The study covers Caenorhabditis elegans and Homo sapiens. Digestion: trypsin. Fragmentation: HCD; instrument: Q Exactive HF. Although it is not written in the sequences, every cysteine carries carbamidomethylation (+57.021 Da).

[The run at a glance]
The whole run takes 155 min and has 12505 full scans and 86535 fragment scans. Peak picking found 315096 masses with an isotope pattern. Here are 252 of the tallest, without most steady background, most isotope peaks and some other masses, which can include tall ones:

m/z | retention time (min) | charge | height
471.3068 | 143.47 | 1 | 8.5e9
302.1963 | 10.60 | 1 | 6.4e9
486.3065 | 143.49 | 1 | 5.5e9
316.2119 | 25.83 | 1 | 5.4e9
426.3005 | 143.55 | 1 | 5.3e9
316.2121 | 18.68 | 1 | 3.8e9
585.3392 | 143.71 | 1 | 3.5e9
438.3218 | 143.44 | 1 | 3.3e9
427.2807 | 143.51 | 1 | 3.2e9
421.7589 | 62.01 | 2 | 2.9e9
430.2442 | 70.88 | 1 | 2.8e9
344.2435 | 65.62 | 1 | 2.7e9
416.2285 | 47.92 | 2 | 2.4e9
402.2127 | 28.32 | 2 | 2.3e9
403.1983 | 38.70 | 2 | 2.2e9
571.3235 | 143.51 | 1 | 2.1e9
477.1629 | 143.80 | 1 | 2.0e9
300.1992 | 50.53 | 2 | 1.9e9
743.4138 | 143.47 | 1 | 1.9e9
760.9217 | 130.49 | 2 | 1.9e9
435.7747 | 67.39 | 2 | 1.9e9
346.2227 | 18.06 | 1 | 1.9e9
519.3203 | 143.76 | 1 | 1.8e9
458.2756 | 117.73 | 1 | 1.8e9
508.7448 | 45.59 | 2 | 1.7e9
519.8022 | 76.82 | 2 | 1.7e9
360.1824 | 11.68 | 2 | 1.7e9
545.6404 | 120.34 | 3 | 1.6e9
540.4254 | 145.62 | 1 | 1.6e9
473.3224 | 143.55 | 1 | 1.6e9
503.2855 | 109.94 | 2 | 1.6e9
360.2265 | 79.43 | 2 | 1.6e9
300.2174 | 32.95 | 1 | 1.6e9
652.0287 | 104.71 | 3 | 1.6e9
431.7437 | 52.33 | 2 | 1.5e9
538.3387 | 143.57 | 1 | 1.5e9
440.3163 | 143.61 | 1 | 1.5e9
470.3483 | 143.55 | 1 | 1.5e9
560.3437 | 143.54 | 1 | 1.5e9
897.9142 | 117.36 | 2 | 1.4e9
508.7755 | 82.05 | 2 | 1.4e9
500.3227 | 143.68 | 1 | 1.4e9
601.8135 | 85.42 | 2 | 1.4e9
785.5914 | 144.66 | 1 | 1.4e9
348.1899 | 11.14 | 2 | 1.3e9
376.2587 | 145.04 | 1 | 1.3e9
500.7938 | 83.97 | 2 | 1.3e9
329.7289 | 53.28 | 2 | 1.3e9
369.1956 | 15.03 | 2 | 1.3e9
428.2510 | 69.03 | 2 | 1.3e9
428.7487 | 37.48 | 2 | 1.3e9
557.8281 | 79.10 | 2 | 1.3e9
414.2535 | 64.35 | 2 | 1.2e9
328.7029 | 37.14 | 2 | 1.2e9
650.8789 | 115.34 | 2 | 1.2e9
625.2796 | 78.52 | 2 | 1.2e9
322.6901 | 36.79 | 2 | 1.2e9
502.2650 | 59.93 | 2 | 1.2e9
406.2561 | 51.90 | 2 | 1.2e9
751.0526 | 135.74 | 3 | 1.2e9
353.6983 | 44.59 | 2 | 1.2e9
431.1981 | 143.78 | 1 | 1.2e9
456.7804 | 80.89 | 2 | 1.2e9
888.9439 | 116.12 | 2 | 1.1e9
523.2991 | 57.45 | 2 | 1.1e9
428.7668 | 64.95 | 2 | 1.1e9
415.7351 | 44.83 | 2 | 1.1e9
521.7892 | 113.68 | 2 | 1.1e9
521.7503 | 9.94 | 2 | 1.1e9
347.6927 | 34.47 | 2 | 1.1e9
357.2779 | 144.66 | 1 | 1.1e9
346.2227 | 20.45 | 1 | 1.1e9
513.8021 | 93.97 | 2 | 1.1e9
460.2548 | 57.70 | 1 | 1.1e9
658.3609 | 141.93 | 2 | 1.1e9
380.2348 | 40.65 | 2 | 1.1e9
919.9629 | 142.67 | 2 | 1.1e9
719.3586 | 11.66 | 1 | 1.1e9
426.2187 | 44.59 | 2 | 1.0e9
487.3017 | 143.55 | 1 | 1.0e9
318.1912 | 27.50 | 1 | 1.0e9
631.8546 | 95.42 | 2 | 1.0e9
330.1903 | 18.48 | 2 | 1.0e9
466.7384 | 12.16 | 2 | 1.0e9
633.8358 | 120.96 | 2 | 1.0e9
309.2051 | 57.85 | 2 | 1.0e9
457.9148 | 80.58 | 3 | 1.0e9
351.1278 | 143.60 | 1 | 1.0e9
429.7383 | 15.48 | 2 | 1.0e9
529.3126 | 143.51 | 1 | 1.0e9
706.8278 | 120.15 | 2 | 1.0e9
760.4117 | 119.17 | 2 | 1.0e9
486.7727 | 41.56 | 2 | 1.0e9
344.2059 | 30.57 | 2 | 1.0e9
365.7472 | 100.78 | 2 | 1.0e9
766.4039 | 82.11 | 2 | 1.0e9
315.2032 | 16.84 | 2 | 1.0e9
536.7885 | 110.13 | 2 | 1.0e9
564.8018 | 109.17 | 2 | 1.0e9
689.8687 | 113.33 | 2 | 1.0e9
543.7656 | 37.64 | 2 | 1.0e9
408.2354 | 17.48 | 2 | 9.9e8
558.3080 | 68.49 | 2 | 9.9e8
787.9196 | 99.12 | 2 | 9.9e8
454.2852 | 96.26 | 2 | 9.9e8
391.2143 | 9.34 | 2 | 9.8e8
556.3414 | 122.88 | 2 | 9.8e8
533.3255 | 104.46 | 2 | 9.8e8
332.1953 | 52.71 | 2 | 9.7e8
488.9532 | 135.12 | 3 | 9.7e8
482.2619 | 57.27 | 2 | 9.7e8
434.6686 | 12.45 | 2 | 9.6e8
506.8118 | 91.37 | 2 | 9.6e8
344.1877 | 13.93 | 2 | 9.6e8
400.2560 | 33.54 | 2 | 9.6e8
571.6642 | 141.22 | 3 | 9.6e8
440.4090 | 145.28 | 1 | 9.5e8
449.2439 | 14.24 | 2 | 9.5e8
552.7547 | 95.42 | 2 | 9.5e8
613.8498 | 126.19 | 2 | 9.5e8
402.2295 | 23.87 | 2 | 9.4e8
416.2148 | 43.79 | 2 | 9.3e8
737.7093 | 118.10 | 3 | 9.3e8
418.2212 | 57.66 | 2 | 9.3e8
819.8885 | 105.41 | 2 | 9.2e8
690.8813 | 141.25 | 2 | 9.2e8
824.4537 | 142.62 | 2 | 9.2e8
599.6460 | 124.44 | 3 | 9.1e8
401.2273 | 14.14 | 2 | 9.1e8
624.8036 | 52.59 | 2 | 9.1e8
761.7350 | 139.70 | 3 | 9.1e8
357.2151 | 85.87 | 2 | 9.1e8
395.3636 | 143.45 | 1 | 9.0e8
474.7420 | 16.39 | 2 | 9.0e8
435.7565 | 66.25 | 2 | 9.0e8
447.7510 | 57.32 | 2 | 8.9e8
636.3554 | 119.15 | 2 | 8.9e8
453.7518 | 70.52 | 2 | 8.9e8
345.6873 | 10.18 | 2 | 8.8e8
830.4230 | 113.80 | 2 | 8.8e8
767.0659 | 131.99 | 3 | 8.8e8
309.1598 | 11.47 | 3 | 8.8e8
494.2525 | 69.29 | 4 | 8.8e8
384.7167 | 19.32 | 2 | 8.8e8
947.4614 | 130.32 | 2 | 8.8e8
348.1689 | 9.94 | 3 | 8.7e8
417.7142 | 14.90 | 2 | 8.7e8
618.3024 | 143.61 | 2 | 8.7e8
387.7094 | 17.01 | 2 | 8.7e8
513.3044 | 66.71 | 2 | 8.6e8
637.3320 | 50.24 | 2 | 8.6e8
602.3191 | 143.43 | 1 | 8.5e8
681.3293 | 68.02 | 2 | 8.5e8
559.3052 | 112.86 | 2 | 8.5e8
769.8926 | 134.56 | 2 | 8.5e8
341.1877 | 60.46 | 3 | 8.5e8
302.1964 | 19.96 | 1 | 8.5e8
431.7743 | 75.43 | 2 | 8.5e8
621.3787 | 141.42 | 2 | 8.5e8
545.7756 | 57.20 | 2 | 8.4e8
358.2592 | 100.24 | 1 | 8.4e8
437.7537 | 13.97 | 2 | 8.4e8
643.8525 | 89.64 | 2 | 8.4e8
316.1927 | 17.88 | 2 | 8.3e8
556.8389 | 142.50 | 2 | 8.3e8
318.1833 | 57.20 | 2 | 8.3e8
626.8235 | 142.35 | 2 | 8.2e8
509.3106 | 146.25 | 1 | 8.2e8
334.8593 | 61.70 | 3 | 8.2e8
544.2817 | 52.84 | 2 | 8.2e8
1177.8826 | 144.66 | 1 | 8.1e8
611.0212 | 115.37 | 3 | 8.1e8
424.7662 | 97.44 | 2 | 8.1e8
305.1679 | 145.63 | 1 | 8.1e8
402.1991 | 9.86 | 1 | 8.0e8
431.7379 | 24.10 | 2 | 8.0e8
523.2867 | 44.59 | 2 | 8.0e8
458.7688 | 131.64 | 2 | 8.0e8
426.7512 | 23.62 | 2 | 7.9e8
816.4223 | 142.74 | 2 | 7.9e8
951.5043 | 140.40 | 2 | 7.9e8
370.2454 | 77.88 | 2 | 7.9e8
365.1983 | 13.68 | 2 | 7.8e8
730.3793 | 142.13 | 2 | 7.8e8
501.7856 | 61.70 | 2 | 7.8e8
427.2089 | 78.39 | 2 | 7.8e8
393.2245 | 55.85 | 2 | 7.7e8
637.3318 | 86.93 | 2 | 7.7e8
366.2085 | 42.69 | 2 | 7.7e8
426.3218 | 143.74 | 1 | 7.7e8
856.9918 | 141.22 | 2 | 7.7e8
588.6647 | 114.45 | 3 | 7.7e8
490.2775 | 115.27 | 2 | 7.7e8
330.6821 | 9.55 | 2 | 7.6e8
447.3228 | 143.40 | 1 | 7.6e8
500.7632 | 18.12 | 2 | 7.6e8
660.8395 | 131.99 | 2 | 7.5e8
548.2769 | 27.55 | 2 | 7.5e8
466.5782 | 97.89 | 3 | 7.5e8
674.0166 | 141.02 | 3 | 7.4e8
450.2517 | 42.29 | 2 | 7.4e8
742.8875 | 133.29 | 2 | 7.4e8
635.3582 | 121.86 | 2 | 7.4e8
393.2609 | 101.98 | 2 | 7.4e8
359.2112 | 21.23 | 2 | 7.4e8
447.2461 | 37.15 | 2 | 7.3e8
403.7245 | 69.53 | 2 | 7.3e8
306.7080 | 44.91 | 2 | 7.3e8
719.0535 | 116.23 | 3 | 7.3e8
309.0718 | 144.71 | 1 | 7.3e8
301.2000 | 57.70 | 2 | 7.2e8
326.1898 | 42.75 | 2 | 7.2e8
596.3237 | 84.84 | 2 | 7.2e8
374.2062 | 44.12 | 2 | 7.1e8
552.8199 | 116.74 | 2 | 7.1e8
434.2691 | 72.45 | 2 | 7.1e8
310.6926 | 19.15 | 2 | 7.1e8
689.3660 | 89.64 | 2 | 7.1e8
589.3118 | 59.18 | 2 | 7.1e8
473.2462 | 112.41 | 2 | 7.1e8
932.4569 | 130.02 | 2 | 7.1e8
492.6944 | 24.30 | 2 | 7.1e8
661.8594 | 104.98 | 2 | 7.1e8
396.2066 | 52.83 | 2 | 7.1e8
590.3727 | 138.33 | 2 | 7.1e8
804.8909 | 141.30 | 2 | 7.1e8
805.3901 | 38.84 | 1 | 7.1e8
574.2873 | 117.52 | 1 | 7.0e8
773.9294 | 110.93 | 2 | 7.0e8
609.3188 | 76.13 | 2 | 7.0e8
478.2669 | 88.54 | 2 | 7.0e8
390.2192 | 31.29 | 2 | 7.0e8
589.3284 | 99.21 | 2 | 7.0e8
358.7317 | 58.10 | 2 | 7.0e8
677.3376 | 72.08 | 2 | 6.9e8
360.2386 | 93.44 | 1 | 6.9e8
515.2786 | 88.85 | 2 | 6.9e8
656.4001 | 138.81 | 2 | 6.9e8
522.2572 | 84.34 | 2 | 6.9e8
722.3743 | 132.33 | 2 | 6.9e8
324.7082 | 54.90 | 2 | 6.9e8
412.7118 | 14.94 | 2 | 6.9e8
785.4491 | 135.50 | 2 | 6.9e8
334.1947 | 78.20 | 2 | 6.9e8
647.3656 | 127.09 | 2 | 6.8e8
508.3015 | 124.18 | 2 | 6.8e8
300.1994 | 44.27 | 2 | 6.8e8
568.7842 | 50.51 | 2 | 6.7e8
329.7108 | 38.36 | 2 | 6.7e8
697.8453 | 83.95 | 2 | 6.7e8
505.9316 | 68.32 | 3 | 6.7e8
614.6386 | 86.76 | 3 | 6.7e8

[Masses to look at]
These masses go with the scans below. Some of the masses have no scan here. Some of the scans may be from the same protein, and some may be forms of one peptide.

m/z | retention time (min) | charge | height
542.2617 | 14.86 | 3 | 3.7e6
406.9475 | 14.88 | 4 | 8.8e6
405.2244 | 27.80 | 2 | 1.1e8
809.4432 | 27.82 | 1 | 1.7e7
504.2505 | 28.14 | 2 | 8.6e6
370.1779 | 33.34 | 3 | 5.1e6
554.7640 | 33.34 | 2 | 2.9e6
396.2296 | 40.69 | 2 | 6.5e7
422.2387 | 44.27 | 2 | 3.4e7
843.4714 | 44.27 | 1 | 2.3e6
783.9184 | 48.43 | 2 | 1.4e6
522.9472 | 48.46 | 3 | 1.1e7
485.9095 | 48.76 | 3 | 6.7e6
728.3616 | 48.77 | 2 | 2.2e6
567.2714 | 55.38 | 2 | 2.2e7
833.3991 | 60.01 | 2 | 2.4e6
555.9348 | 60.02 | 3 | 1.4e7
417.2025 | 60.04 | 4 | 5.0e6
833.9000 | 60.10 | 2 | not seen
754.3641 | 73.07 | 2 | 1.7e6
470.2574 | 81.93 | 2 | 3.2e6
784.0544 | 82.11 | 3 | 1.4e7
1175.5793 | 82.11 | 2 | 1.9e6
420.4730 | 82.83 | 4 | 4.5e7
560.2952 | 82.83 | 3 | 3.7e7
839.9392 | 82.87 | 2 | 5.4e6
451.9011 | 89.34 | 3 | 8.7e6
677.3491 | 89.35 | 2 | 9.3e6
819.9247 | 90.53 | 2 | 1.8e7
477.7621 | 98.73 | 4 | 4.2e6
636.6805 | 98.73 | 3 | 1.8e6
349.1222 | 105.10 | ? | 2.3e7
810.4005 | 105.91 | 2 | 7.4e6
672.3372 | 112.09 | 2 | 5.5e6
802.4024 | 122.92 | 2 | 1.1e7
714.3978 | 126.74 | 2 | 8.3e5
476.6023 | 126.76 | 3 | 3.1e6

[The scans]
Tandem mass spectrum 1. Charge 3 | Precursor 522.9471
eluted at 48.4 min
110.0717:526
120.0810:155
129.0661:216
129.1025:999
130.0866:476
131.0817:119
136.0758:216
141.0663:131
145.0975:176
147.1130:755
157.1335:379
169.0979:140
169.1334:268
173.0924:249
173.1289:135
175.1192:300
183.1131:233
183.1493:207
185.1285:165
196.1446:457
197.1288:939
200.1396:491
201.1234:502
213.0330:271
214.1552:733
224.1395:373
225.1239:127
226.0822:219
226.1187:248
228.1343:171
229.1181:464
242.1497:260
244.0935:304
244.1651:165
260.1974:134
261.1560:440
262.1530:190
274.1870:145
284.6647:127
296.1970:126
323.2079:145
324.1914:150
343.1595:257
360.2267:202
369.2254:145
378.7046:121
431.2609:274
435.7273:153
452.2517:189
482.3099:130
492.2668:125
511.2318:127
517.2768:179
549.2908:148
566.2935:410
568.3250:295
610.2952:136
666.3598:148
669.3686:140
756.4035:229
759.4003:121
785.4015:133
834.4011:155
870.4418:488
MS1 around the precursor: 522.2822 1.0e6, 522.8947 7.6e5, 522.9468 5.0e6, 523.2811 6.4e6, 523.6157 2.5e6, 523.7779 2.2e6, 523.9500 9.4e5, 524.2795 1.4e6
Assigned peaks: imm(H) at 110.0717; y1-H2O at 129.1025; y1-NH3 at 130.0866; y2(2+) at 131.0817; y1 at 147.1130; int NI-CO at 200.1396; int VE-CO at 201.1234; a2 at 214.1552; b2-H2O at 224.1395; b2-NH3 at 225.1239; int EN-H2O at 226.0822; int NI at 228.1343; int VE at 229.1181; b2 at 242.1497; int EN at 244.0935; y2 at 261.1560; y5(2+) at 284.6647; b3-H2O at 323.2079; b3-NH3 at 324.1914; int VEN at 343.1595; y3 at 360.2267; y7(2+) at 378.7046; y4 at 431.2609; y8(2+) at 435.7273; b4-H2O at 452.2517; y9(2+) at 492.2668; precursor-NH3(3+) at 517.2768; y10(2+) at 549.2908; b5-H2O at 566.2935; y5 at 568.3250; y6 at 669.3686; y7 at 756.4035; y8 at 870.4418
Sequences that fit:
1) QLVENINSTHAVNK - confident
From: CCHC-type domain-containing protein (CELE_F15D4.5, Q93513)

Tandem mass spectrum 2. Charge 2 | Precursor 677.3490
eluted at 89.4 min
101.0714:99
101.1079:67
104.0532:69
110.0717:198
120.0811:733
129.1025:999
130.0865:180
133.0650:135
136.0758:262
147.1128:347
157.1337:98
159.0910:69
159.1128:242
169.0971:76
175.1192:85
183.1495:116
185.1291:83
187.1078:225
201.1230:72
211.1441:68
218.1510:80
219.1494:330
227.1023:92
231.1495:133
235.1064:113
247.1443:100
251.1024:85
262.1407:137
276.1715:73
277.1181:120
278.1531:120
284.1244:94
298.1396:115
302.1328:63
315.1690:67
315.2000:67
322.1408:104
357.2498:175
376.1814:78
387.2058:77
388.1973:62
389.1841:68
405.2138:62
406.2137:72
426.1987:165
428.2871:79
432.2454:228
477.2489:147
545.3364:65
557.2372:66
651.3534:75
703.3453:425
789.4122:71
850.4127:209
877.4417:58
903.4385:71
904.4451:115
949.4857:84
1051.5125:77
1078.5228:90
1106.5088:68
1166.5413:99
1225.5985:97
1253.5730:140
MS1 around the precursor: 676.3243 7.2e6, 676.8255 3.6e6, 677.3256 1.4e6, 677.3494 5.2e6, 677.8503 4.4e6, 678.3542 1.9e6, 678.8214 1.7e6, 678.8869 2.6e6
Assigned peaks: imm(Q) at 101.0714; a1 at 101.1079; imm(M) at 104.0532; imm(F) at 120.0811; y1-H2O at 129.1025; y1-NH3 at 130.0865; y1 at 147.1128; b2 at 276.1715; y2 at 278.1531; int PEA at 298.1396; b3-H2O at 387.2058; y3-NH3 at 389.1841; b3 at 405.2138; y3 at 406.2137; int PEAQ at 426.1987; y4 at 477.2489; int PEAQM at 557.2372; b5 at 651.3534; y6 at 703.3453; y7 at 850.4127; b7 at 877.4417; y8 at 949.4857; y9 at 1078.5228; y10 at 1225.5985
Sequences that fit:
1) KFEVFPEAQMK - confident
From: Uncharacterized protein F54D1.6 (F54D1.6, Q20762)

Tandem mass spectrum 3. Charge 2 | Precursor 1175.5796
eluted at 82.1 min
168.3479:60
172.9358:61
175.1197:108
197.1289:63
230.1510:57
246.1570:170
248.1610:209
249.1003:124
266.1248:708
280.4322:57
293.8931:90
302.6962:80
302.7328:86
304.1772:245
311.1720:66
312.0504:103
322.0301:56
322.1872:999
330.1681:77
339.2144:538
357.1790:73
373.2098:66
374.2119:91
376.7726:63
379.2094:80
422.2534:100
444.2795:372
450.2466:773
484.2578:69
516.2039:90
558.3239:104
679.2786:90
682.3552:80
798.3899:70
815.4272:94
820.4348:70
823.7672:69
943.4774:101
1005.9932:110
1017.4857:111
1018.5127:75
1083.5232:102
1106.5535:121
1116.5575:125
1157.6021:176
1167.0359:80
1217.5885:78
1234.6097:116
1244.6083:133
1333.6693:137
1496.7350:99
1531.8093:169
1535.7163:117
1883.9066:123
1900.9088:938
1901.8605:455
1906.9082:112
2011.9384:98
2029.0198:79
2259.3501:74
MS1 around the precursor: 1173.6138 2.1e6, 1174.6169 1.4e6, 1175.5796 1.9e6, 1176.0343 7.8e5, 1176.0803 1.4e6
Assigned peaks: int PV at 197.1289; y2-H2O at 230.1510; y2 at 248.1610; int HQ at 266.1248; b3-H2O at 304.1772; int NPV at 311.1720; b3 at 322.1872; int LHQ at 379.2094; a4 at 422.2534; y4 at 444.2795; b4 at 450.2466; y5 at 558.3239; y7-NH3 at 798.3899; y7 at 815.4272; y8 at 943.4774; y17-H2O(2+) at 1005.9932; b9 at 1017.4857; y18(2+) at 1083.5232; y9 at 1106.5535; b10 at 1116.5575; y10-NH3 at 1217.5885; y10 at 1234.6097; b11 at 1244.6083; y11 at 1333.6693; y12 at 1496.7350; b13 at 1535.7163; y16-NH3 at 1883.9066; y16 at 1900.9088; b16 at 1906.9082; y17-NH3 at 2011.9384
Sequences that fit:
1) ALHQPSGYYVQYQQENPVTK - confident
From: CCHC-type domain-containing protein (CELE_F15D4.5, Q93513)

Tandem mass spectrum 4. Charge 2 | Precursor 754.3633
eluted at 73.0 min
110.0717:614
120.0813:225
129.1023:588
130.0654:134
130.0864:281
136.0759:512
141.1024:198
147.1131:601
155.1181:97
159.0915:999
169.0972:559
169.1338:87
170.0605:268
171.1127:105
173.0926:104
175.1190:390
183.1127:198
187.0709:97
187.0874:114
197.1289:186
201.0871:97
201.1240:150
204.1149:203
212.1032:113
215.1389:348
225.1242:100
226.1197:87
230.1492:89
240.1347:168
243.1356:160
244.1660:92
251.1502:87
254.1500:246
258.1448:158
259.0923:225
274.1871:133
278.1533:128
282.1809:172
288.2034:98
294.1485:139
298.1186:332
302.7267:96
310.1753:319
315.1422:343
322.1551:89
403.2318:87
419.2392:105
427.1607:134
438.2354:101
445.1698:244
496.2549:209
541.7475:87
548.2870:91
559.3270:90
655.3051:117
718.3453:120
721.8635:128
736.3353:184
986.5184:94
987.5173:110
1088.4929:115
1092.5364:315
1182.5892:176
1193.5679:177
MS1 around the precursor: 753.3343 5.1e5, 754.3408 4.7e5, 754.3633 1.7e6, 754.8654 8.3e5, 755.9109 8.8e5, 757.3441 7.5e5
Assigned peaks: y1-H2O at 129.1023; y1-NH3 at 130.0864; imm(Y) at 136.0759; y1 at 147.1131; imm(W) at 159.0915; y2-NH3 at 258.1448; b2-NH3 at 298.1186; b2 at 315.1422; y3 at 438.2354; int NSDQ at 445.1698; int PNSDQI at 655.3051; y9 at 1092.5364; y10 at 1193.5679
Sequences that fit:
1) WQTPNSDQIYQK - fairly confident
From: Putative cytochrome P450 CYP13A1 (cyp-13A1, Q27520)

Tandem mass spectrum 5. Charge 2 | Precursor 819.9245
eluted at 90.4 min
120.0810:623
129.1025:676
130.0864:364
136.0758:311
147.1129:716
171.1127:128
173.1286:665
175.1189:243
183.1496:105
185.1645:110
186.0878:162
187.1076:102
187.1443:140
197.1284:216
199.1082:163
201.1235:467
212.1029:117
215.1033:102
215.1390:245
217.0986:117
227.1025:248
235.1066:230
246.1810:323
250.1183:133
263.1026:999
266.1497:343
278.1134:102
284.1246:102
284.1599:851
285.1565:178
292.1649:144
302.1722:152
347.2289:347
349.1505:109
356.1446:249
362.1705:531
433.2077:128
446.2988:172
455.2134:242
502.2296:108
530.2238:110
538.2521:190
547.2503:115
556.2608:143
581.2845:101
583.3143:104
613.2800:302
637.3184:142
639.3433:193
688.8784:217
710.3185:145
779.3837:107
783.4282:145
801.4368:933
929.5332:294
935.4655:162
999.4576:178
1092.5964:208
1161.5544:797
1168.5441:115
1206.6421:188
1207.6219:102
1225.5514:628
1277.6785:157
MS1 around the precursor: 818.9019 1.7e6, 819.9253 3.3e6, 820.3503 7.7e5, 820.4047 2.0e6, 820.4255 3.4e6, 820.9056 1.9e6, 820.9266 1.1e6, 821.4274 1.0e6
Assigned peaks: imm(F) at 120.0810; y1-H2O at 129.1025; y1-NH3 at 130.0864; imm(Y) at 136.0758; y1 at 147.1129; int VA at 171.1127; int VT-CO at 173.1286; int AN at 186.0878; int DV-CO at 187.1076; int PE-CO at 199.1082; int VT at 201.1235; int DV at 215.1033; int PE at 227.1025; a2 at 235.1066; y2 at 246.1810; int NY-CO at 250.1183; b2 at 263.1026; int NY at 278.1134; int VAN at 285.1565; int YK at 292.1649; y3 at 347.2289; int ANY at 349.1505; int PEE at 356.1446; b3 at 362.1705; b4 at 433.2077; y4 at 446.2988; int PEEV at 455.2134; b5-NH3 at 530.2238; b5 at 547.2503; int PEEVT at 556.2608; y11(2+) at 639.3433; y12(2+) at 688.8784; b6 at 710.3185; y7-H2O at 783.4282; y7 at 801.4368; y8 at 929.5332; b8 at 935.4655; y9 at 1092.5964; y10 at 1206.6421; y11 at 1277.6785
Sequences that fit:
1) FDVANYKPEEVTVK - confident
From: SHSP domain-containing protein (hsp-25, Q17849)

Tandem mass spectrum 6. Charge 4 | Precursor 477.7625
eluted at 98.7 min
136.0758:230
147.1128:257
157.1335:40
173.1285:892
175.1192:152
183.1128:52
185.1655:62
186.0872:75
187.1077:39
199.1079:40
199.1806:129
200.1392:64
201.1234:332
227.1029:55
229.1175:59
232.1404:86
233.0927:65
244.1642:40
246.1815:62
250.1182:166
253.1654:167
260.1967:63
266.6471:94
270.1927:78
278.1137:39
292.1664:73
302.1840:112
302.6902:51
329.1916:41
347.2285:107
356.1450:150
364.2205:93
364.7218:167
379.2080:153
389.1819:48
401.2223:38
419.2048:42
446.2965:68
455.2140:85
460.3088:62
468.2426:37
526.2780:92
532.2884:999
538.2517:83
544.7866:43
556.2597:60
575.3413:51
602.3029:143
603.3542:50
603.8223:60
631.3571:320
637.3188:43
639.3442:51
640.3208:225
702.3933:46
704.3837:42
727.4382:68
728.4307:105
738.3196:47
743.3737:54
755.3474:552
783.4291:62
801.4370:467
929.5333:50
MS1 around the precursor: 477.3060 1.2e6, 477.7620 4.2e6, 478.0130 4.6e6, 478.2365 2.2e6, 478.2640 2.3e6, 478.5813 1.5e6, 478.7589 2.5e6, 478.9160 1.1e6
Against scan 5, the neutral mass is about 269.19 Da heavier. Shared peaks include that scan's y1, y2, y3, y4, y7, y8 and y11(2+). Shifted by that mass: scan 5's b2 to 532.2884 (b4 here), b3 to 631.3571 (b5 here), b4 to 702.3933 (b6 here).
Assigned peaks: imm(Y) at 136.0758; y1 at 147.1128; y2 at 246.1815; b2-NH3 at 253.1654; b4(2+) at 266.6471; b2 at 270.1927; y3 at 347.2285; int PEE at 356.1450; y7(2+) at 401.2223; int RFD at 419.2048; y4 at 446.2965; int PEEV at 455.2140; b4 at 532.2884; int PEEVT at 556.2597; y5 at 575.3413; y10(2+) at 603.8223; b5 at 631.3571; y11(2+) at 639.3442; b6 at 702.3933; y6 at 704.3837; y7-H2O at 783.4291; y7 at 801.4370; y8 at 929.5333
Sequences that fit:
1) LRFDVANYKPEEVTVK - confident
From: SHSP domain-containing protein (hsp-25, Q17849)

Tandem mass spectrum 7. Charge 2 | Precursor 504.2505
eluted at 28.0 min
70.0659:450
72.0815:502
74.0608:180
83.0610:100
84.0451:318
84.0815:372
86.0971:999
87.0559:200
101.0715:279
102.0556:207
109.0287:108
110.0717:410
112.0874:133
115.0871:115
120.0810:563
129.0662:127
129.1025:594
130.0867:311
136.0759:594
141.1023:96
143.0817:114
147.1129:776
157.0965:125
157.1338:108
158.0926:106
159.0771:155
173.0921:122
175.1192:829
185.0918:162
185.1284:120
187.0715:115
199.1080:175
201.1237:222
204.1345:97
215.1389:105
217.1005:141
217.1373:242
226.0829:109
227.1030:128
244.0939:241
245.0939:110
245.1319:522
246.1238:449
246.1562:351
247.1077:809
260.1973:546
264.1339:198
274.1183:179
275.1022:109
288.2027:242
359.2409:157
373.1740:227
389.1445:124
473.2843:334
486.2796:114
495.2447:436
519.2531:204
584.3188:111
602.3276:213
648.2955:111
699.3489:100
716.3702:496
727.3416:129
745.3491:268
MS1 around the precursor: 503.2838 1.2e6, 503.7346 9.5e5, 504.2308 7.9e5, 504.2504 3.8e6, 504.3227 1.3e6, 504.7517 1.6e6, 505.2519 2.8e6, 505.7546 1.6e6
Assigned peaks: imm(E-H2O) at 84.0451; imm(L/I) at 86.0971; imm(N) at 87.0559; a1 at 101.0715; imm(E) at 102.0556; imm(R-NH3) at 112.0874; imm(Y) at 136.0759; y1-NH3 at 158.0926; y1 at 175.1192; y2 at 246.1562; a2 at 264.1339; b2-H2O at 274.1183; b2-NH3 at 275.1022; y3 at 359.2409; b3-NH3 at 389.1445; y4 at 473.2843; precursor-H2O(2+) at 495.2447; y5-H2O at 584.3188; y5 at 602.3276; y6-NH3 at 699.3489; y6 at 716.3702
Sequences that fit:
1) QYNENLAR - confident
From: Uncharacterized protein F54D1.6 (F54D1.6, Q20762)

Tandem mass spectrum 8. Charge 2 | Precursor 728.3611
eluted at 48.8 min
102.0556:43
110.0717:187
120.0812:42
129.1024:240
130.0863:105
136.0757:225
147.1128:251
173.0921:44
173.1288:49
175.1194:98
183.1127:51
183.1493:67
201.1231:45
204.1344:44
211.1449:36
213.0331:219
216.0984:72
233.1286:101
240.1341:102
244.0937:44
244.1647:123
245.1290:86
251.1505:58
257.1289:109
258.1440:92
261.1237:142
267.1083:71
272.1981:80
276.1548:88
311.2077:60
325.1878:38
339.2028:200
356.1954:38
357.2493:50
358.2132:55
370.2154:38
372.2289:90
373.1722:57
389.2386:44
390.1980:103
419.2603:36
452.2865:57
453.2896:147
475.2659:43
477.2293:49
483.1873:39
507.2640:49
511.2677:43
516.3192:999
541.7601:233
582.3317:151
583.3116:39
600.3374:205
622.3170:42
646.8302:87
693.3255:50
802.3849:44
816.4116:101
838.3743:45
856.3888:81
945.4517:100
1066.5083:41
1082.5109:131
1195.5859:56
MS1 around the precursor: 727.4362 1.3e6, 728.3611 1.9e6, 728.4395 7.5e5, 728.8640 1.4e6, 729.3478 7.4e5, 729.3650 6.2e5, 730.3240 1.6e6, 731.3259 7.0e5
Assigned peaks: imm(E) at 102.0556; imm(H) at 110.0717; y1-H2O at 129.1024; y1-NH3 at 130.0863; imm(Y) at 136.0757; y1 at 147.1128; int PI-CO at 183.1493; int PI at 211.1449; int NE-CO at 216.0984; a2 at 233.1286; int NE at 244.0937; int IH at 251.1505; y2-H2O at 258.1440; b2 at 261.1237; int HE at 267.1083; y2 at 276.1548; int PLN at 325.1878; b3-H2O at 356.1954; y3-NH3 at 373.1722; y3 at 390.1980; b8(2+) at 477.2293; int HESE at 483.1873; b4 at 511.2677; y9(2+) at 541.7601; y5-H2O at 582.3317; y5-NH3 at 583.3116; y5 at 600.3374; y11(2+) at 646.8302; int PIHESE at 693.3255; y7 at 816.4116; b7-H2O at 838.3743; b7 at 856.3888; y8 at 945.4517; b9 at 1066.5083; y9 at 1082.5109; y10 at 1195.5859
Sequences that fit:
1) YPIHESEPLNEK - confident
From: Uncharacterized protein F54D1.6 (F54D1.6, Q20762)

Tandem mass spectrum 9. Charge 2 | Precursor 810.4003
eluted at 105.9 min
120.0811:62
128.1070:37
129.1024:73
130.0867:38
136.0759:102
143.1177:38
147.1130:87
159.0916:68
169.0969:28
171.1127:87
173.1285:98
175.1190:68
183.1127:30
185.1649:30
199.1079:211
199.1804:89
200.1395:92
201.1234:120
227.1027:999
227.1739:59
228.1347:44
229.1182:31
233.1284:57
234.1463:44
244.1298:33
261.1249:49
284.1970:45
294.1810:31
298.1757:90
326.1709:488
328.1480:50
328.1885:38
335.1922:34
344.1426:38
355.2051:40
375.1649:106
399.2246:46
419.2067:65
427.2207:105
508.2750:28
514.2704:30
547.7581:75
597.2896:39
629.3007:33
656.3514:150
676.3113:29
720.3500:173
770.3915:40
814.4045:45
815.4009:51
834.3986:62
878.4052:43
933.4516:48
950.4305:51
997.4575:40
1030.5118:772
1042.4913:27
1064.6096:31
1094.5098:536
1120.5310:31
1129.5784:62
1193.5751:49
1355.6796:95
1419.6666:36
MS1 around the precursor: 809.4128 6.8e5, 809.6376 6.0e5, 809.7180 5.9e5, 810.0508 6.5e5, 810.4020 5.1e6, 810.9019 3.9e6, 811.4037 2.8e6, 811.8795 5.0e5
Assigned peaks: imm(F) at 120.0811; imm(Y) at 136.0759; a2 at 173.1285; y1 at 175.1190; b2-H2O at 183.1127; b2 at 201.1234; b3 at 298.1757; int PEV at 326.1709; int TPE at 328.1480; int PYN at 375.1649; a4 at 399.2246; y3 at 419.2067; b4 at 427.2207; b5-H2O at 508.2750; y9(2+) at 547.7581; y10(2+) at 597.2896; y6-CH4SO at 656.3514; int PYNPGF at 676.3113; y6 at 720.3500; y7-CH4SO at 770.3915; y7 at 834.3986; y8-CH4SO at 933.4516; y8 at 997.4575; y9-CH4SO at 1030.5118; y9 at 1094.5098; y10-CH4SO at 1129.5784; y10 at 1193.5751; y12-CH4SO at 1355.6796; y12 at 1419.6666
Sequences that fit:
1) VTPEVPYNPGFPM[+15.9949]R - confident
From: Uncharacterized protein F54D1.6 (F54D1.6, Q20762)

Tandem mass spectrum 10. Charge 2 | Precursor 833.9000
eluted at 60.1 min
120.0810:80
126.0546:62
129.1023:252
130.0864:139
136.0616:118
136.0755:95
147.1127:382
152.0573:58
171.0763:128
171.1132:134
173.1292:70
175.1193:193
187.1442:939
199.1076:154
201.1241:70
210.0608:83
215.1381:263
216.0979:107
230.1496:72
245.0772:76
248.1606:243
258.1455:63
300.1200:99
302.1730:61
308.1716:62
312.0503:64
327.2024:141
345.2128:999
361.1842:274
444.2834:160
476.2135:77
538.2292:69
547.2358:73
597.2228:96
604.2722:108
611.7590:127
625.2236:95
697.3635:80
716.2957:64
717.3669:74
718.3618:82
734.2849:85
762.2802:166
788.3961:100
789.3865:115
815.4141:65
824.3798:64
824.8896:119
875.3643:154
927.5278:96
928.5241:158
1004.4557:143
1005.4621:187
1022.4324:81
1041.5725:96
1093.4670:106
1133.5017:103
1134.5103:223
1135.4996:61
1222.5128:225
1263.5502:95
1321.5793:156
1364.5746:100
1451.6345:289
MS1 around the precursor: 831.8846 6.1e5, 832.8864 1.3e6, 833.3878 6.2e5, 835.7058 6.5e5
Assigned peaks: imm(F) at 120.0810; y1-H2O at 129.1023; y1-NH3 at 130.0864; y1 at 147.1127; y2-H2O at 230.1496; b2 at 245.0772; y2 at 248.1606; y3-H2O at 327.2024; y3 at 345.2128; y4 at 444.2834; b9-H2O(2+) at 538.2292; b9(2+) at 547.2358; a5 at 597.2228; b10(2+) at 611.7590; b5 at 625.2236; a6 at 734.2849; b6 at 762.2802; precursor-NH3(2+) at 824.8896; b7 at 875.3643; b8 at 1022.4324; y9 at 1041.5725; b9 at 1093.4670; b10 at 1222.5128; b11 at 1321.5793
Sequences that fit:
1) EDENHHIFAEVPTK isolated at M+1 - confident
From: CCHC-type domain-containing protein (CELE_F15D4.5, Q93513)

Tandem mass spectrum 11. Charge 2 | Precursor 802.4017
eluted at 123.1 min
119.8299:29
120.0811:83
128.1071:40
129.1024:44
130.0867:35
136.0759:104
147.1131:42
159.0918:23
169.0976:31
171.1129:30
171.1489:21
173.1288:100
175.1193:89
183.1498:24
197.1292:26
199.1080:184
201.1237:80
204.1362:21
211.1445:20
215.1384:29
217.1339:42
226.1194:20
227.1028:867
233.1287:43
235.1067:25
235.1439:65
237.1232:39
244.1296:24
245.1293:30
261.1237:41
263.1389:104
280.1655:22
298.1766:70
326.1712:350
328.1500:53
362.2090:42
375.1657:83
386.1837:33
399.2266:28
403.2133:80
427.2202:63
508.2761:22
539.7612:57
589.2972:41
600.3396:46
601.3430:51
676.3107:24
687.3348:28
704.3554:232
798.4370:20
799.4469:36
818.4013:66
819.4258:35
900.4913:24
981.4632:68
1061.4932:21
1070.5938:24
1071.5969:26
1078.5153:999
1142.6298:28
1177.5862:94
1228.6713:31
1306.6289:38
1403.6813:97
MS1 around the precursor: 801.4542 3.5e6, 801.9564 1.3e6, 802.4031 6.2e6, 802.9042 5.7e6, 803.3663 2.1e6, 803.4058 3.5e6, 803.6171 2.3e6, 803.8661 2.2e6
Compared with scan 9, this peptide measures about 16.00 Da lighter. Shared peaks include scan 9's b2, b3, b4 and y1. Moved by the same mass: that scan's y3 to 403.2133, y6 to 704.3554, y7 to 818.4013, y8 to 981.4632, y9 to 1078.5153.
Assigned peaks: imm(F) at 120.0811; imm(Y) at 136.0759; int TP-CO at 171.1129; a2 at 173.1288; y1 at 175.1193; int VP at 197.1292; int TP at 199.1080; b2 at 201.1237; int FP-CO at 217.1339; int PE at 227.1028; int PY-CO at 233.1287; int FP at 245.1293; int PY at 261.1237; b3-H2O at 280.1655; b3 at 298.1766; int PEV at 326.1712; int TPE at 328.1500; int PYN at 375.1657; y3-NH3 at 386.1837; a4 at 399.2266; y3 at 403.2133; b4 at 427.2202; b5-H2O at 508.2761; y9(2+) at 539.7612; y10(2+) at 589.2972; int PYNPGF at 676.3107; y6-NH3 at 687.3348; y6 at 704.3554; y7 at 818.4013; y8 at 981.4632; y9-NH3 at 1061.4932; y9 at 1078.5153; y10 at 1177.5862; y11 at 1306.6289; y12 at 1403.6813
Sequences that fit:
1) VTPEVPYNPGFPMR - confident
From: Uncharacterized protein F54D1.6 (F54D1.6, Q20762)

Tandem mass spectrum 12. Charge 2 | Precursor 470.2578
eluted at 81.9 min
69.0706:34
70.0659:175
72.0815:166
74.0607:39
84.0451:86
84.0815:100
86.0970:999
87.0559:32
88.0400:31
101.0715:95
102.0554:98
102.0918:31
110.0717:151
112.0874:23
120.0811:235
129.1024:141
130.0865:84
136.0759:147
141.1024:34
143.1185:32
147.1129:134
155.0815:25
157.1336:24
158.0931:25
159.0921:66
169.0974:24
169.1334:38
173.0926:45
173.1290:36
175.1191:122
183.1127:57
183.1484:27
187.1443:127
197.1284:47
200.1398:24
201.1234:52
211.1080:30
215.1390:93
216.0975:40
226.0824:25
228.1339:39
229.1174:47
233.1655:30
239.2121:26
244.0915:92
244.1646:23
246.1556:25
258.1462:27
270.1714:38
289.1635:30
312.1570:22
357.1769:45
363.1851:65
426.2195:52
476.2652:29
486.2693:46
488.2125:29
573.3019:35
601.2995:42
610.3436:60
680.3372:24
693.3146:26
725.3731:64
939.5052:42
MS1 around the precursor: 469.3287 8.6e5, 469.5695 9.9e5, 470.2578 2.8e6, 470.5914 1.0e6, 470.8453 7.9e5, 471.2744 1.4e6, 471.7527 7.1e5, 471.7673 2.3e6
Assigned peaks: a1 at 74.0607; imm(L/I) at 86.0970; imm(N) at 87.0559; imm(D) at 88.0400; imm(H) at 110.0717; imm(R-NH3) at 112.0874; y1-NH3 at 158.0931; y1 at 175.1191; a2 at 187.1443; b2-H2O at 197.1284; b2 at 215.1390; y2 at 289.1635; b3-H2O at 312.1570; y6(2+) at 363.1851; y3 at 426.2195; y5 at 610.3436; y6 at 725.3731; precursor at 939.5052
Sequences that fit:
1) TLDAIHNR - fairly confident
From: Putative cytochrome P450 CYP13A1 (cyp-13A1, Q27520)

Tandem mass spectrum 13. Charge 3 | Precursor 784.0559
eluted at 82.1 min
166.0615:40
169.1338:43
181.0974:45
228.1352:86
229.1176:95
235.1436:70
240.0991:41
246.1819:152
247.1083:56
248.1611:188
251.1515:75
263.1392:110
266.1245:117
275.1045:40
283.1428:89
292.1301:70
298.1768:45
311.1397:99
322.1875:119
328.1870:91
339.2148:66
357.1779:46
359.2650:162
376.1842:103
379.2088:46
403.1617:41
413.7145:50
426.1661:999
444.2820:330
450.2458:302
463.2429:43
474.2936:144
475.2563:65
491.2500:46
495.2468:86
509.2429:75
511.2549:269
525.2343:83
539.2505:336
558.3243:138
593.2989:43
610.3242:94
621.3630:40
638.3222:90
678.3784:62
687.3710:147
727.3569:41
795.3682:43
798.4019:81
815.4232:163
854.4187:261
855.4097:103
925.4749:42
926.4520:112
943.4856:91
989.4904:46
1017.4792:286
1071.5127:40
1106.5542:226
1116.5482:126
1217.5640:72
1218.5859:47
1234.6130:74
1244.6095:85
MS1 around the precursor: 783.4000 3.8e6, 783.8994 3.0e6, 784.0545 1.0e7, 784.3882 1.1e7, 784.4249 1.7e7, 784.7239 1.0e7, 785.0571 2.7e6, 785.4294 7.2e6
Same neutral mass as scan 3, in a different charge state and at about the same time. Recurring here: that scan's b11, y2, y4, y5, y7, y8, y9 and y10.
Assigned peaks: y2 at 248.1611; int PVT at 298.1768; b3 at 322.1875; int LHQ at 379.2088; y4 at 444.2820; b4 at 450.2458; y8-H2O(2+) at 463.2429; b9(2+) at 509.2429; y5 at 558.3243; y6 at 687.3710; y7-NH3 at 798.4019; y7 at 815.4232; b8 at 854.4187; y8-H2O at 925.4749; y8-NH3 at 926.4520; y8 at 943.4856; a9 at 989.4904; b9 at 1017.4792; y9 at 1106.5542; b10 at 1116.5482; y10 at 1234.6130; b11 at 1244.6095
Sequences that fit:
1) ALHQPSGYYVQYQQENPVTK - confident
From: CCHC-type domain-containing protein (CELE_F15D4.5, Q93513)

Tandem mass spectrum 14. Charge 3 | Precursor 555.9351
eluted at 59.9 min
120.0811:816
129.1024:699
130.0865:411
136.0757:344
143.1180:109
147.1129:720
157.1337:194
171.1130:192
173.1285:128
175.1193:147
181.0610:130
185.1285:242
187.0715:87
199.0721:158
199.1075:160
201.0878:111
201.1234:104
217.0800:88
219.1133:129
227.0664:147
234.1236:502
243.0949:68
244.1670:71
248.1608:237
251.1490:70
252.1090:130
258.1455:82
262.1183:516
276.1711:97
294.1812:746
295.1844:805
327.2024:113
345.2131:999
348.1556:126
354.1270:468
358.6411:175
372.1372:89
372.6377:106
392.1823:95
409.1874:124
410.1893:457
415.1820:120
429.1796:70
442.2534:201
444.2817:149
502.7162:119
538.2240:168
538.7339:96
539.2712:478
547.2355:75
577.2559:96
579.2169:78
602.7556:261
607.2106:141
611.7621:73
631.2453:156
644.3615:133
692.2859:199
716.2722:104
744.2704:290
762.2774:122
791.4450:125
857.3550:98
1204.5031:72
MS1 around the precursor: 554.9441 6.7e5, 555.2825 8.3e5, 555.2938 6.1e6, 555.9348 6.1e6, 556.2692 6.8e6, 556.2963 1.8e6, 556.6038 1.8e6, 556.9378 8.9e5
Assigned peaks: imm(F) at 120.0811; y1-H2O at 129.1024; y1-NH3 at 130.0865; y1 at 147.1129; a2 at 217.0800; b2-H2O at 227.0664; y2 at 248.1608; y3-H2O at 327.2024; y3 at 345.2131; int FAE at 348.1556; b6-H2O(2+) at 372.6377; b7-H2O(2+) at 429.1796; y4 at 444.2817; b8-H2O(2+) at 502.7162; b9(2+) at 547.2355; b10-H2O(2+) at 602.7556; b5-H2O at 607.2106; b10(2+) at 611.7621; y6 at 644.3615; b6-H2O at 744.2704; b6 at 762.2774; b7-H2O at 857.3550; b10-H2O at 1204.5031
Sequences that fit:
1) EDENHHIFAEVPTK - confident
From: CCHC-type domain-containing protein (CELE_F15D4.5, Q93513)

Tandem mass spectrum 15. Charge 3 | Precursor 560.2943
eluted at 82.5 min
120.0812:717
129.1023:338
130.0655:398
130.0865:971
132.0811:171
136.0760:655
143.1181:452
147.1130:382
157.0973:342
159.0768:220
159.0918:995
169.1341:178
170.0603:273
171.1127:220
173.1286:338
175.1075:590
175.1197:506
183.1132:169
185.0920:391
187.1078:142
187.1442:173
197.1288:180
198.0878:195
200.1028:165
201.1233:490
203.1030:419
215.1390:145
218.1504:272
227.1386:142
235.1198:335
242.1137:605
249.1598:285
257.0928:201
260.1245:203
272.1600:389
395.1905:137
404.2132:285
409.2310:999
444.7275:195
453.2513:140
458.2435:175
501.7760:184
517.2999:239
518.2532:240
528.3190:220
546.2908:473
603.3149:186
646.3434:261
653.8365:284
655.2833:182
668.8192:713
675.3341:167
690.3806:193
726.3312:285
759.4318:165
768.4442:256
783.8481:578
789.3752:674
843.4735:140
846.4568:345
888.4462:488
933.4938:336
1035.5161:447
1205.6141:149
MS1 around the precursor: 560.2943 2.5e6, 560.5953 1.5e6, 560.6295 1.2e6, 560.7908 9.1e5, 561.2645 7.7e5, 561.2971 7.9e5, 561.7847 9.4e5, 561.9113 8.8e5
Assigned peaks: imm(F) at 120.0812; a2 at 175.1075; y1 at 175.1197; b2-H2O at 185.0920; b2 at 203.1030; b3-H2O at 242.1137; b3 at 260.1245; int TGI at 272.1600; y6(2+) at 395.1905; y3 at 409.2310; y7(2+) at 444.7275; y4 at 546.2908; y10(2+) at 603.3149; y11(2+) at 653.8365; y5 at 675.3341; y6 at 789.3752; y7 at 888.4462; y8 at 1035.5161; y10 at 1205.6141
Sequences that fit:
1) TTGITGLFVNEHPHR - confident
From: Probable NADH dehydrogenase [ubiquinone] 1 alpha subcomplex subunit 5 (ndua-5, Q18359)

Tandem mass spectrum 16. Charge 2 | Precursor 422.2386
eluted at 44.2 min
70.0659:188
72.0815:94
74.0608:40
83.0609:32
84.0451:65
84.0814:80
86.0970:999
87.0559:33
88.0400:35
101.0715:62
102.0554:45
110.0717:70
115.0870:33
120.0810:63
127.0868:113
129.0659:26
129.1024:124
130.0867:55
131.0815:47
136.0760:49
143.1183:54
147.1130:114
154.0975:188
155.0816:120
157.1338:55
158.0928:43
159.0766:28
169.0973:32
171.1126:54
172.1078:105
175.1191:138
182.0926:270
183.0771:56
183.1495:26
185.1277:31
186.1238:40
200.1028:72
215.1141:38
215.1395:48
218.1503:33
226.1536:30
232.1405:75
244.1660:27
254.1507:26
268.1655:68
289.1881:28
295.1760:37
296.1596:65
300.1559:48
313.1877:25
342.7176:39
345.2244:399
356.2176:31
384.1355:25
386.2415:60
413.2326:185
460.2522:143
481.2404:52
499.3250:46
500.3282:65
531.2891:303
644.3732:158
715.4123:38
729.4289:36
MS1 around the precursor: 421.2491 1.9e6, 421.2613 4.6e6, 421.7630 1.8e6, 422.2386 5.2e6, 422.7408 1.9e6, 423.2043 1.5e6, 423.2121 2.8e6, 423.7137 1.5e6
Assigned peaks: imm(Q-NH3) at 84.0451; imm(L/I) at 86.0970; imm(D) at 88.0400; a1 at 101.0715; int IG-CO at 143.1183; int AI-CO at 157.1338; y1-NH3 at 158.0928; int IG at 171.1126; a2 at 172.1078; y1 at 175.1191; b2-H2O at 182.0926; b2-NH3 at 183.0771; int AI at 185.1277; b2 at 200.1028; y2-NH3 at 215.1141; y2 at 232.1405; b3-H2O at 295.1760; b3-NH3 at 296.1596; int IAD at 300.1559; b3 at 313.1877; y3 at 345.2244; precursor-H2O(2+) at 413.2326; y4 at 460.2522; b5-H2O at 481.2404; y5 at 531.2891; y6 at 644.3732; y7 at 715.4123
Sequences that fit:
1) QAIADIGR - confident
From: Uncharacterized protein F54D1.6 (F54D1.6, Q20762)

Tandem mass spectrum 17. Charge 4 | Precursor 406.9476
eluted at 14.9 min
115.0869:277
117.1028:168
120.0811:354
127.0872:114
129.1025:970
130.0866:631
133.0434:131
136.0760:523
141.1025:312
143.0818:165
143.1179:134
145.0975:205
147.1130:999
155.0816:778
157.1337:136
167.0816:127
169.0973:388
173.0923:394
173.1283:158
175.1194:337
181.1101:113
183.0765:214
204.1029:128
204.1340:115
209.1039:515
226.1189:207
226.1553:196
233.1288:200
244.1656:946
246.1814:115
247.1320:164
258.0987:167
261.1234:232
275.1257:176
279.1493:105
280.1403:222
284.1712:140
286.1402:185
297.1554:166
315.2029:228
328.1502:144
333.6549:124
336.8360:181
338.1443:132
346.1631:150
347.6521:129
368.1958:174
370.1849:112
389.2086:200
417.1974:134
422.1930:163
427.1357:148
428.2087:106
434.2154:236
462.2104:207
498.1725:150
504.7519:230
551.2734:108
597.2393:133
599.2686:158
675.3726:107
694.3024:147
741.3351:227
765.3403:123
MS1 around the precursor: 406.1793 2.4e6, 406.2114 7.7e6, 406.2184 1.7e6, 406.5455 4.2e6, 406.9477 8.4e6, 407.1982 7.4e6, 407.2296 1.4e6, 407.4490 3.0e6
Assigned peaks: y1-H2O at 129.1025; y1-NH3 at 130.0866; imm(C(cam)) at 133.0434; y1 at 147.1130; a2 at 173.0923; b2-H2O at 183.0765; y2-H2O at 226.1553; y2 at 244.1656; int AAH at 280.1403; y3 at 315.2029; y9(3+) at 336.8360; int EHA at 338.1443; int AHH at 346.1631; int AAHH at 417.1974; y11(3+) at 428.2087; b5-H2O at 462.2104; y9(2+) at 504.7519; b6-H2O at 599.2686; int PAVCEH at 694.3024; y6 at 741.3351
Sequences that fit:
1) EAAAHHPAVCEHAPK - fairly confident
From: CCHC-type domain-containing protein (CELE_F15D4.5, Q93513)

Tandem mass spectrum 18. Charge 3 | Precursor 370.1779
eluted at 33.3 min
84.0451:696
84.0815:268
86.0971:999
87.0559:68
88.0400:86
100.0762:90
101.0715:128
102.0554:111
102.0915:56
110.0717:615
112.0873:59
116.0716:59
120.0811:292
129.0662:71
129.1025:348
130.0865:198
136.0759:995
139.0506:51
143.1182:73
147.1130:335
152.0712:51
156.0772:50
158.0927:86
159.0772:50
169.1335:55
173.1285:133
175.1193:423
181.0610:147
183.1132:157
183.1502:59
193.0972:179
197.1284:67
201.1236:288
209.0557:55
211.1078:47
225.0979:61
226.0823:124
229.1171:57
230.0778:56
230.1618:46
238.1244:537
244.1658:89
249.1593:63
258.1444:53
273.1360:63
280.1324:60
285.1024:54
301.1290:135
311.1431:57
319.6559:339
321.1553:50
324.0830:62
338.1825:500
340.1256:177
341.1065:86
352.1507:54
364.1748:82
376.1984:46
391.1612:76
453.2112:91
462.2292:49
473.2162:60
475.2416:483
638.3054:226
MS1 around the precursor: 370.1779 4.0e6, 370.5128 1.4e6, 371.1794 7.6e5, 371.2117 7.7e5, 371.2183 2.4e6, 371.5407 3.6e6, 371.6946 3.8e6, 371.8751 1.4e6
Assigned peaks: imm(Q-NH3) at 84.0451; imm(L/I) at 86.0971; imm(N) at 87.0559; imm(D) at 88.0400; a1 at 101.0715; imm(H) at 110.0717; imm(R-NH3) at 112.0873; imm(Y) at 136.0759; y1-NH3 at 158.0927; y1 at 175.1193; int DL-CO at 201.1236; b2-H2O at 225.0979; b2-NH3 at 226.0823; int DL at 229.1171; int ND at 230.0778; y3(2+) at 238.1244; int YH-CO at 273.1360; int YH at 301.1290; y4-NH3(2+) at 311.1431; y4(2+) at 319.6559; y2-NH3 at 321.1553; y2 at 338.1825; b3-H2O at 340.1256; b3-NH3 at 341.1065; precursor-H2O(3+) at 364.1748; y5(2+) at 376.1984; b4-H2O at 453.2112; y3 at 475.2416; y4 at 638.3054
Sequences that fit:
1) QNDLYHYR - confident
From: Uncharacterized protein F54D1.6 (F54D1.6, Q20762)

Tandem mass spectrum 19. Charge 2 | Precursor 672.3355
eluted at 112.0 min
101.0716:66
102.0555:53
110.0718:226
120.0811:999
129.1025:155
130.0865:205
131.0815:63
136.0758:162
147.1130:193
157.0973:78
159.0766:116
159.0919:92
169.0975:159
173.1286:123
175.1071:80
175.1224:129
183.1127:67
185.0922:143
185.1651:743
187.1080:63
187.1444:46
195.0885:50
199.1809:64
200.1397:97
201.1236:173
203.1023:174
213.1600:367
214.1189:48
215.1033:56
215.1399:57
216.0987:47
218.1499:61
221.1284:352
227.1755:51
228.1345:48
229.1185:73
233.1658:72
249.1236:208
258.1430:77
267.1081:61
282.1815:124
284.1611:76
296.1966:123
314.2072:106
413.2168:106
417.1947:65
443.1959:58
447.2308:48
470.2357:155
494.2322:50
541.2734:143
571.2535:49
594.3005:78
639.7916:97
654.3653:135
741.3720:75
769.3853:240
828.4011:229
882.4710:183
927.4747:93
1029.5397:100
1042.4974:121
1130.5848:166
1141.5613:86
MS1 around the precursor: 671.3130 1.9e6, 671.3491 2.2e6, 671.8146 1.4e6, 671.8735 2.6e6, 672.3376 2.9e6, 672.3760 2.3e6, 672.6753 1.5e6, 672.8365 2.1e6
Assigned peaks: imm(F) at 120.0811; a2 at 175.1071; y1 at 175.1224; b2-H2O at 185.0922; b2 at 203.1023; b3-H2O at 284.1611; b4 at 417.1947; y4 at 447.2308; y5 at 594.3005; y6 at 741.3720; y7 at 828.4011; y8 at 927.4747; y9 at 1042.4974; y10 at 1141.5613
Sequences that fit:
1) TTVDVSFFSANR - confident
From: Putative sarcosine oxidase (C15B12.1, Q18006)

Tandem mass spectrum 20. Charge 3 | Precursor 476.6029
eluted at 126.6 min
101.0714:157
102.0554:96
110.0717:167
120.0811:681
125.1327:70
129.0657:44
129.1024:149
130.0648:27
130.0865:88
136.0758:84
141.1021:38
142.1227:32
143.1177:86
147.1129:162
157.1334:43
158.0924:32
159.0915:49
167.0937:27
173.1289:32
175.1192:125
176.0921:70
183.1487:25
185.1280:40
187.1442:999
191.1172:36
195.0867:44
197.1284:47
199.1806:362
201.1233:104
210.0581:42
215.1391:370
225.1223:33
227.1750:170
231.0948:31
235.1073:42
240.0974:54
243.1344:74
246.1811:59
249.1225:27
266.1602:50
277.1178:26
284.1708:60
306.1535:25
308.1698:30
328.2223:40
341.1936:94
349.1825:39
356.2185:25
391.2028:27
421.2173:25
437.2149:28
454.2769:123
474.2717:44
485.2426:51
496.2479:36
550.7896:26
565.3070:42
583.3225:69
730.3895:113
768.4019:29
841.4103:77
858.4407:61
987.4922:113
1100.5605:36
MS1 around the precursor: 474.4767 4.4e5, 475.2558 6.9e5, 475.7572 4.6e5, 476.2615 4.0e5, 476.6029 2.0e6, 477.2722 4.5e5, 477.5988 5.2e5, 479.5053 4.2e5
Assigned peaks: imm(Q) at 101.0714; imm(E) at 102.0554; imm(H) at 110.0717; imm(F) at 120.0811; y1-H2O at 129.1024; y1-NH3 at 130.0865; y1 at 147.1129; int GH-CO at 167.0937; a2 at 187.1442; int GH at 195.0867; b2-H2O at 197.1284; int LL-CO at 199.1806; b2 at 215.1391; int LE-H2O at 225.1223; int LL at 227.1750; int LE at 243.1344; int FE-CO at 249.1225; y2-H2O at 266.1602; int FE at 277.1178; y2 at 284.1708; int LGH at 308.1698; b3 at 328.2223; y3 at 341.1936; int LLE at 356.2185; y7-NH3(2+) at 421.2173; int ELGH at 437.2149; y4 at 454.2769; y8-H2O(2+) at 485.2426; y9(2+) at 550.7896; y5-H2O at 565.3070; y5 at 583.3225; y6 at 730.3895; y7-NH3 at 841.4103; y7 at 858.4407; y8 at 987.4922; y9 at 1100.5605
Sequences that fit:
1) TLLLEQFELGHK - confident
From: Putative sarcosine oxidase (C15B12.1, Q18006)

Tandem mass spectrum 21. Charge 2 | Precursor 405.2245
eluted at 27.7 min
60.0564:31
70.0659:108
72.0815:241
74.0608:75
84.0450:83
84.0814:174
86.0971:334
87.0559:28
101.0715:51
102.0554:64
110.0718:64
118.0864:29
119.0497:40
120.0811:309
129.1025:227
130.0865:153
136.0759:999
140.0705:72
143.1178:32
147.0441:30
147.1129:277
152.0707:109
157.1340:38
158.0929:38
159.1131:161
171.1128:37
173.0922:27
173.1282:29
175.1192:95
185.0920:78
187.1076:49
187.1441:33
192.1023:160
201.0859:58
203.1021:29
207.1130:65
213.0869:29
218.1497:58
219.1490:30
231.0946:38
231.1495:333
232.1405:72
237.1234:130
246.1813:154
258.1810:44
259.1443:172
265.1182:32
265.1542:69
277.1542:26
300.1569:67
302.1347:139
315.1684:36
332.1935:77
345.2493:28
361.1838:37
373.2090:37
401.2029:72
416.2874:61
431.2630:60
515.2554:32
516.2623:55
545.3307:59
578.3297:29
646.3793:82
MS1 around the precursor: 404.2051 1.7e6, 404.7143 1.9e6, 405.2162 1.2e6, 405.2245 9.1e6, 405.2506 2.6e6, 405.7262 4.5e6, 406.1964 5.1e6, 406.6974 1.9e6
Assigned peaks: imm(V) at 72.0815; imm(T) at 74.0608; imm(E-H2O) at 84.0450; imm(K-NH3) at 84.0814; imm(E) at 102.0554; y1-H2O at 129.1025; y1-NH3 at 130.0865; imm(Y) at 136.0759; y1 at 147.1129; a2 at 237.1234; y2 at 246.1813; b2 at 265.1182; int EAV at 300.1569; int TEA at 302.1347; y3 at 345.2493; int TEAV at 401.2029; y4 at 416.2874; y5 at 545.3307; y6 at 646.3793
Sequences that fit:
1) YTEAVVK - confident
From: Probable NADH dehydrogenase [ubiquinone] 1 alpha subcomplex subunit 5 (ndua-5, Q18359)

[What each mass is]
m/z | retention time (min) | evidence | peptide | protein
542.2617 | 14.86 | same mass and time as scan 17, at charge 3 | EAAAHHPAVCEHAPK | CCHC-type domain-containing protein (Q93513)
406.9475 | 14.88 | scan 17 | EAAAHHPAVCEHAPK | CCHC-type domain-containing protein (Q93513)
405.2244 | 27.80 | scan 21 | YTEAVVK | ndua-5
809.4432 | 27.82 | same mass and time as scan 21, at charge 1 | YTEAVVK | ndua-5
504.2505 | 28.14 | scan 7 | QYNENLAR | F54D1.6
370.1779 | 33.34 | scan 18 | QNDLYHYR | F54D1.6
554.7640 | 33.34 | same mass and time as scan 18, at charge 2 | QNDLYHYR | F54D1.6
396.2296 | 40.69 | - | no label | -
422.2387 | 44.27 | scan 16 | QAIADIGR | F54D1.6
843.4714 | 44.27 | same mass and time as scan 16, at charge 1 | QAIADIGR | F54D1.6
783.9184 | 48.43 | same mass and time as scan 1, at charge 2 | QLVENINSTHAVNK | CCHC-type domain-containing protein (Q93513)
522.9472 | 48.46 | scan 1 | QLVENINSTHAVNK | CCHC-type domain-containing protein (Q93513)
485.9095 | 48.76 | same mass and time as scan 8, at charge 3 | YPIHESEPLNEK | F54D1.6
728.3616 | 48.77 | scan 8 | YPIHESEPLNEK | F54D1.6
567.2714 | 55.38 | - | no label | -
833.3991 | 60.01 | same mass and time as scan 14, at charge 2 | EDENHHIFAEVPTK | CCHC-type domain-containing protein (Q93513)
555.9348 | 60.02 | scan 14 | EDENHHIFAEVPTK | CCHC-type domain-containing protein (Q93513)
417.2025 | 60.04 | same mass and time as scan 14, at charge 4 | EDENHHIFAEVPTK | CCHC-type domain-containing protein (Q93513)
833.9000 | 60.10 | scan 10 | EDENHHIFAEVPTK isolated at M+1 | CCHC-type domain-containing protein (Q93513)
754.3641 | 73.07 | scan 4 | WQTPNSDQIYQK | cyp-13A1
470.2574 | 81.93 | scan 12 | TLDAIHNR | cyp-13A1
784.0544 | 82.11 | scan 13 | ALHQPSGYYVQYQQENPVTK | CCHC-type domain-containing protein (Q93513)
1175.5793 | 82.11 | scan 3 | ALHQPSGYYVQYQQENPVTK | CCHC-type domain-containing protein (Q93513)
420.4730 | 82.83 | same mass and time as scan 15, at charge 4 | TTGITGLFVNEHPHR | ndua-5
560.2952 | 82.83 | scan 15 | TTGITGLFVNEHPHR | ndua-5
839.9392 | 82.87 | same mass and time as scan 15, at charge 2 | TTGITGLFVNEHPHR | ndua-5
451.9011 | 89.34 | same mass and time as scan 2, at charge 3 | KFEVFPEAQMK | F54D1.6
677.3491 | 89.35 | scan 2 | KFEVFPEAQMK | F54D1.6
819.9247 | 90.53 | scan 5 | FDVANYKPEEVTVK | hsp-25
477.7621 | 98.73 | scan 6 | LRFDVANYKPEEVTVK | hsp-25
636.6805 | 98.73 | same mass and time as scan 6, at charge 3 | LRFDVANYKPEEVTVK | hsp-25
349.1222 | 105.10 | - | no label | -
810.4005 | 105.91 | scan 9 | VTPEVPYNPGFPM[+15.9949]R | F54D1.6
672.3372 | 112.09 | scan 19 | TTVDVSFFSANR | C15B12.1
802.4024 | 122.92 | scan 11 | VTPEVPYNPGFPMR | F54D1.6
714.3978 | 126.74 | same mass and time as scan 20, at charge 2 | TLLLEQFELGHK | C15B12.1
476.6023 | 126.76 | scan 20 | TLLLEQFELGHK | C15B12.1

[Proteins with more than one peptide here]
- Scans 1, 3, 10, 13, 14 and 17: 4 peptides of CCHC-type domain-containing protein (CELE_F15D4.5, Q93513). These scans cover residues 35-48, 257-270, 325-344 and 449-463 of its 491 residues.
- Scans 2, 7, 8, 9, 11, 16 and 18: 6 peptides of Uncharacterized protein F54D1.6 (F54D1.6, Q20762). These scans cover residues 572-579, 675-682, 724-731, 759-772, 1113-1123 and 1377-1388 of its 1423 residues.
- Scans 4 and 12: 2 peptides of Putative cytochrome P450 CYP13A1 (cyp-13A1, Q27520). These scans cover residues 251-258 and 441-452 of its 519 residues.
- Scans 5 and 6: 2 peptides of SHSP domain-containing protein (hsp-25, Q17849). These scans cover residues 141-156 of its 219 residues.
- Scans 15 and 21: 2 peptides of Probable NADH dehydrogenase [ubiquinone] 1 alpha subcomplex subunit 5 (ndua-5, Q18359). These scans cover residues 42-56 and 81-87 of its 150 residues.
- Scans 19 and 20: 2 peptides of Putative sarcosine oxidase (C15B12.1, Q18006). These scans cover residues 30-41 and 367-378 of its 384 residues.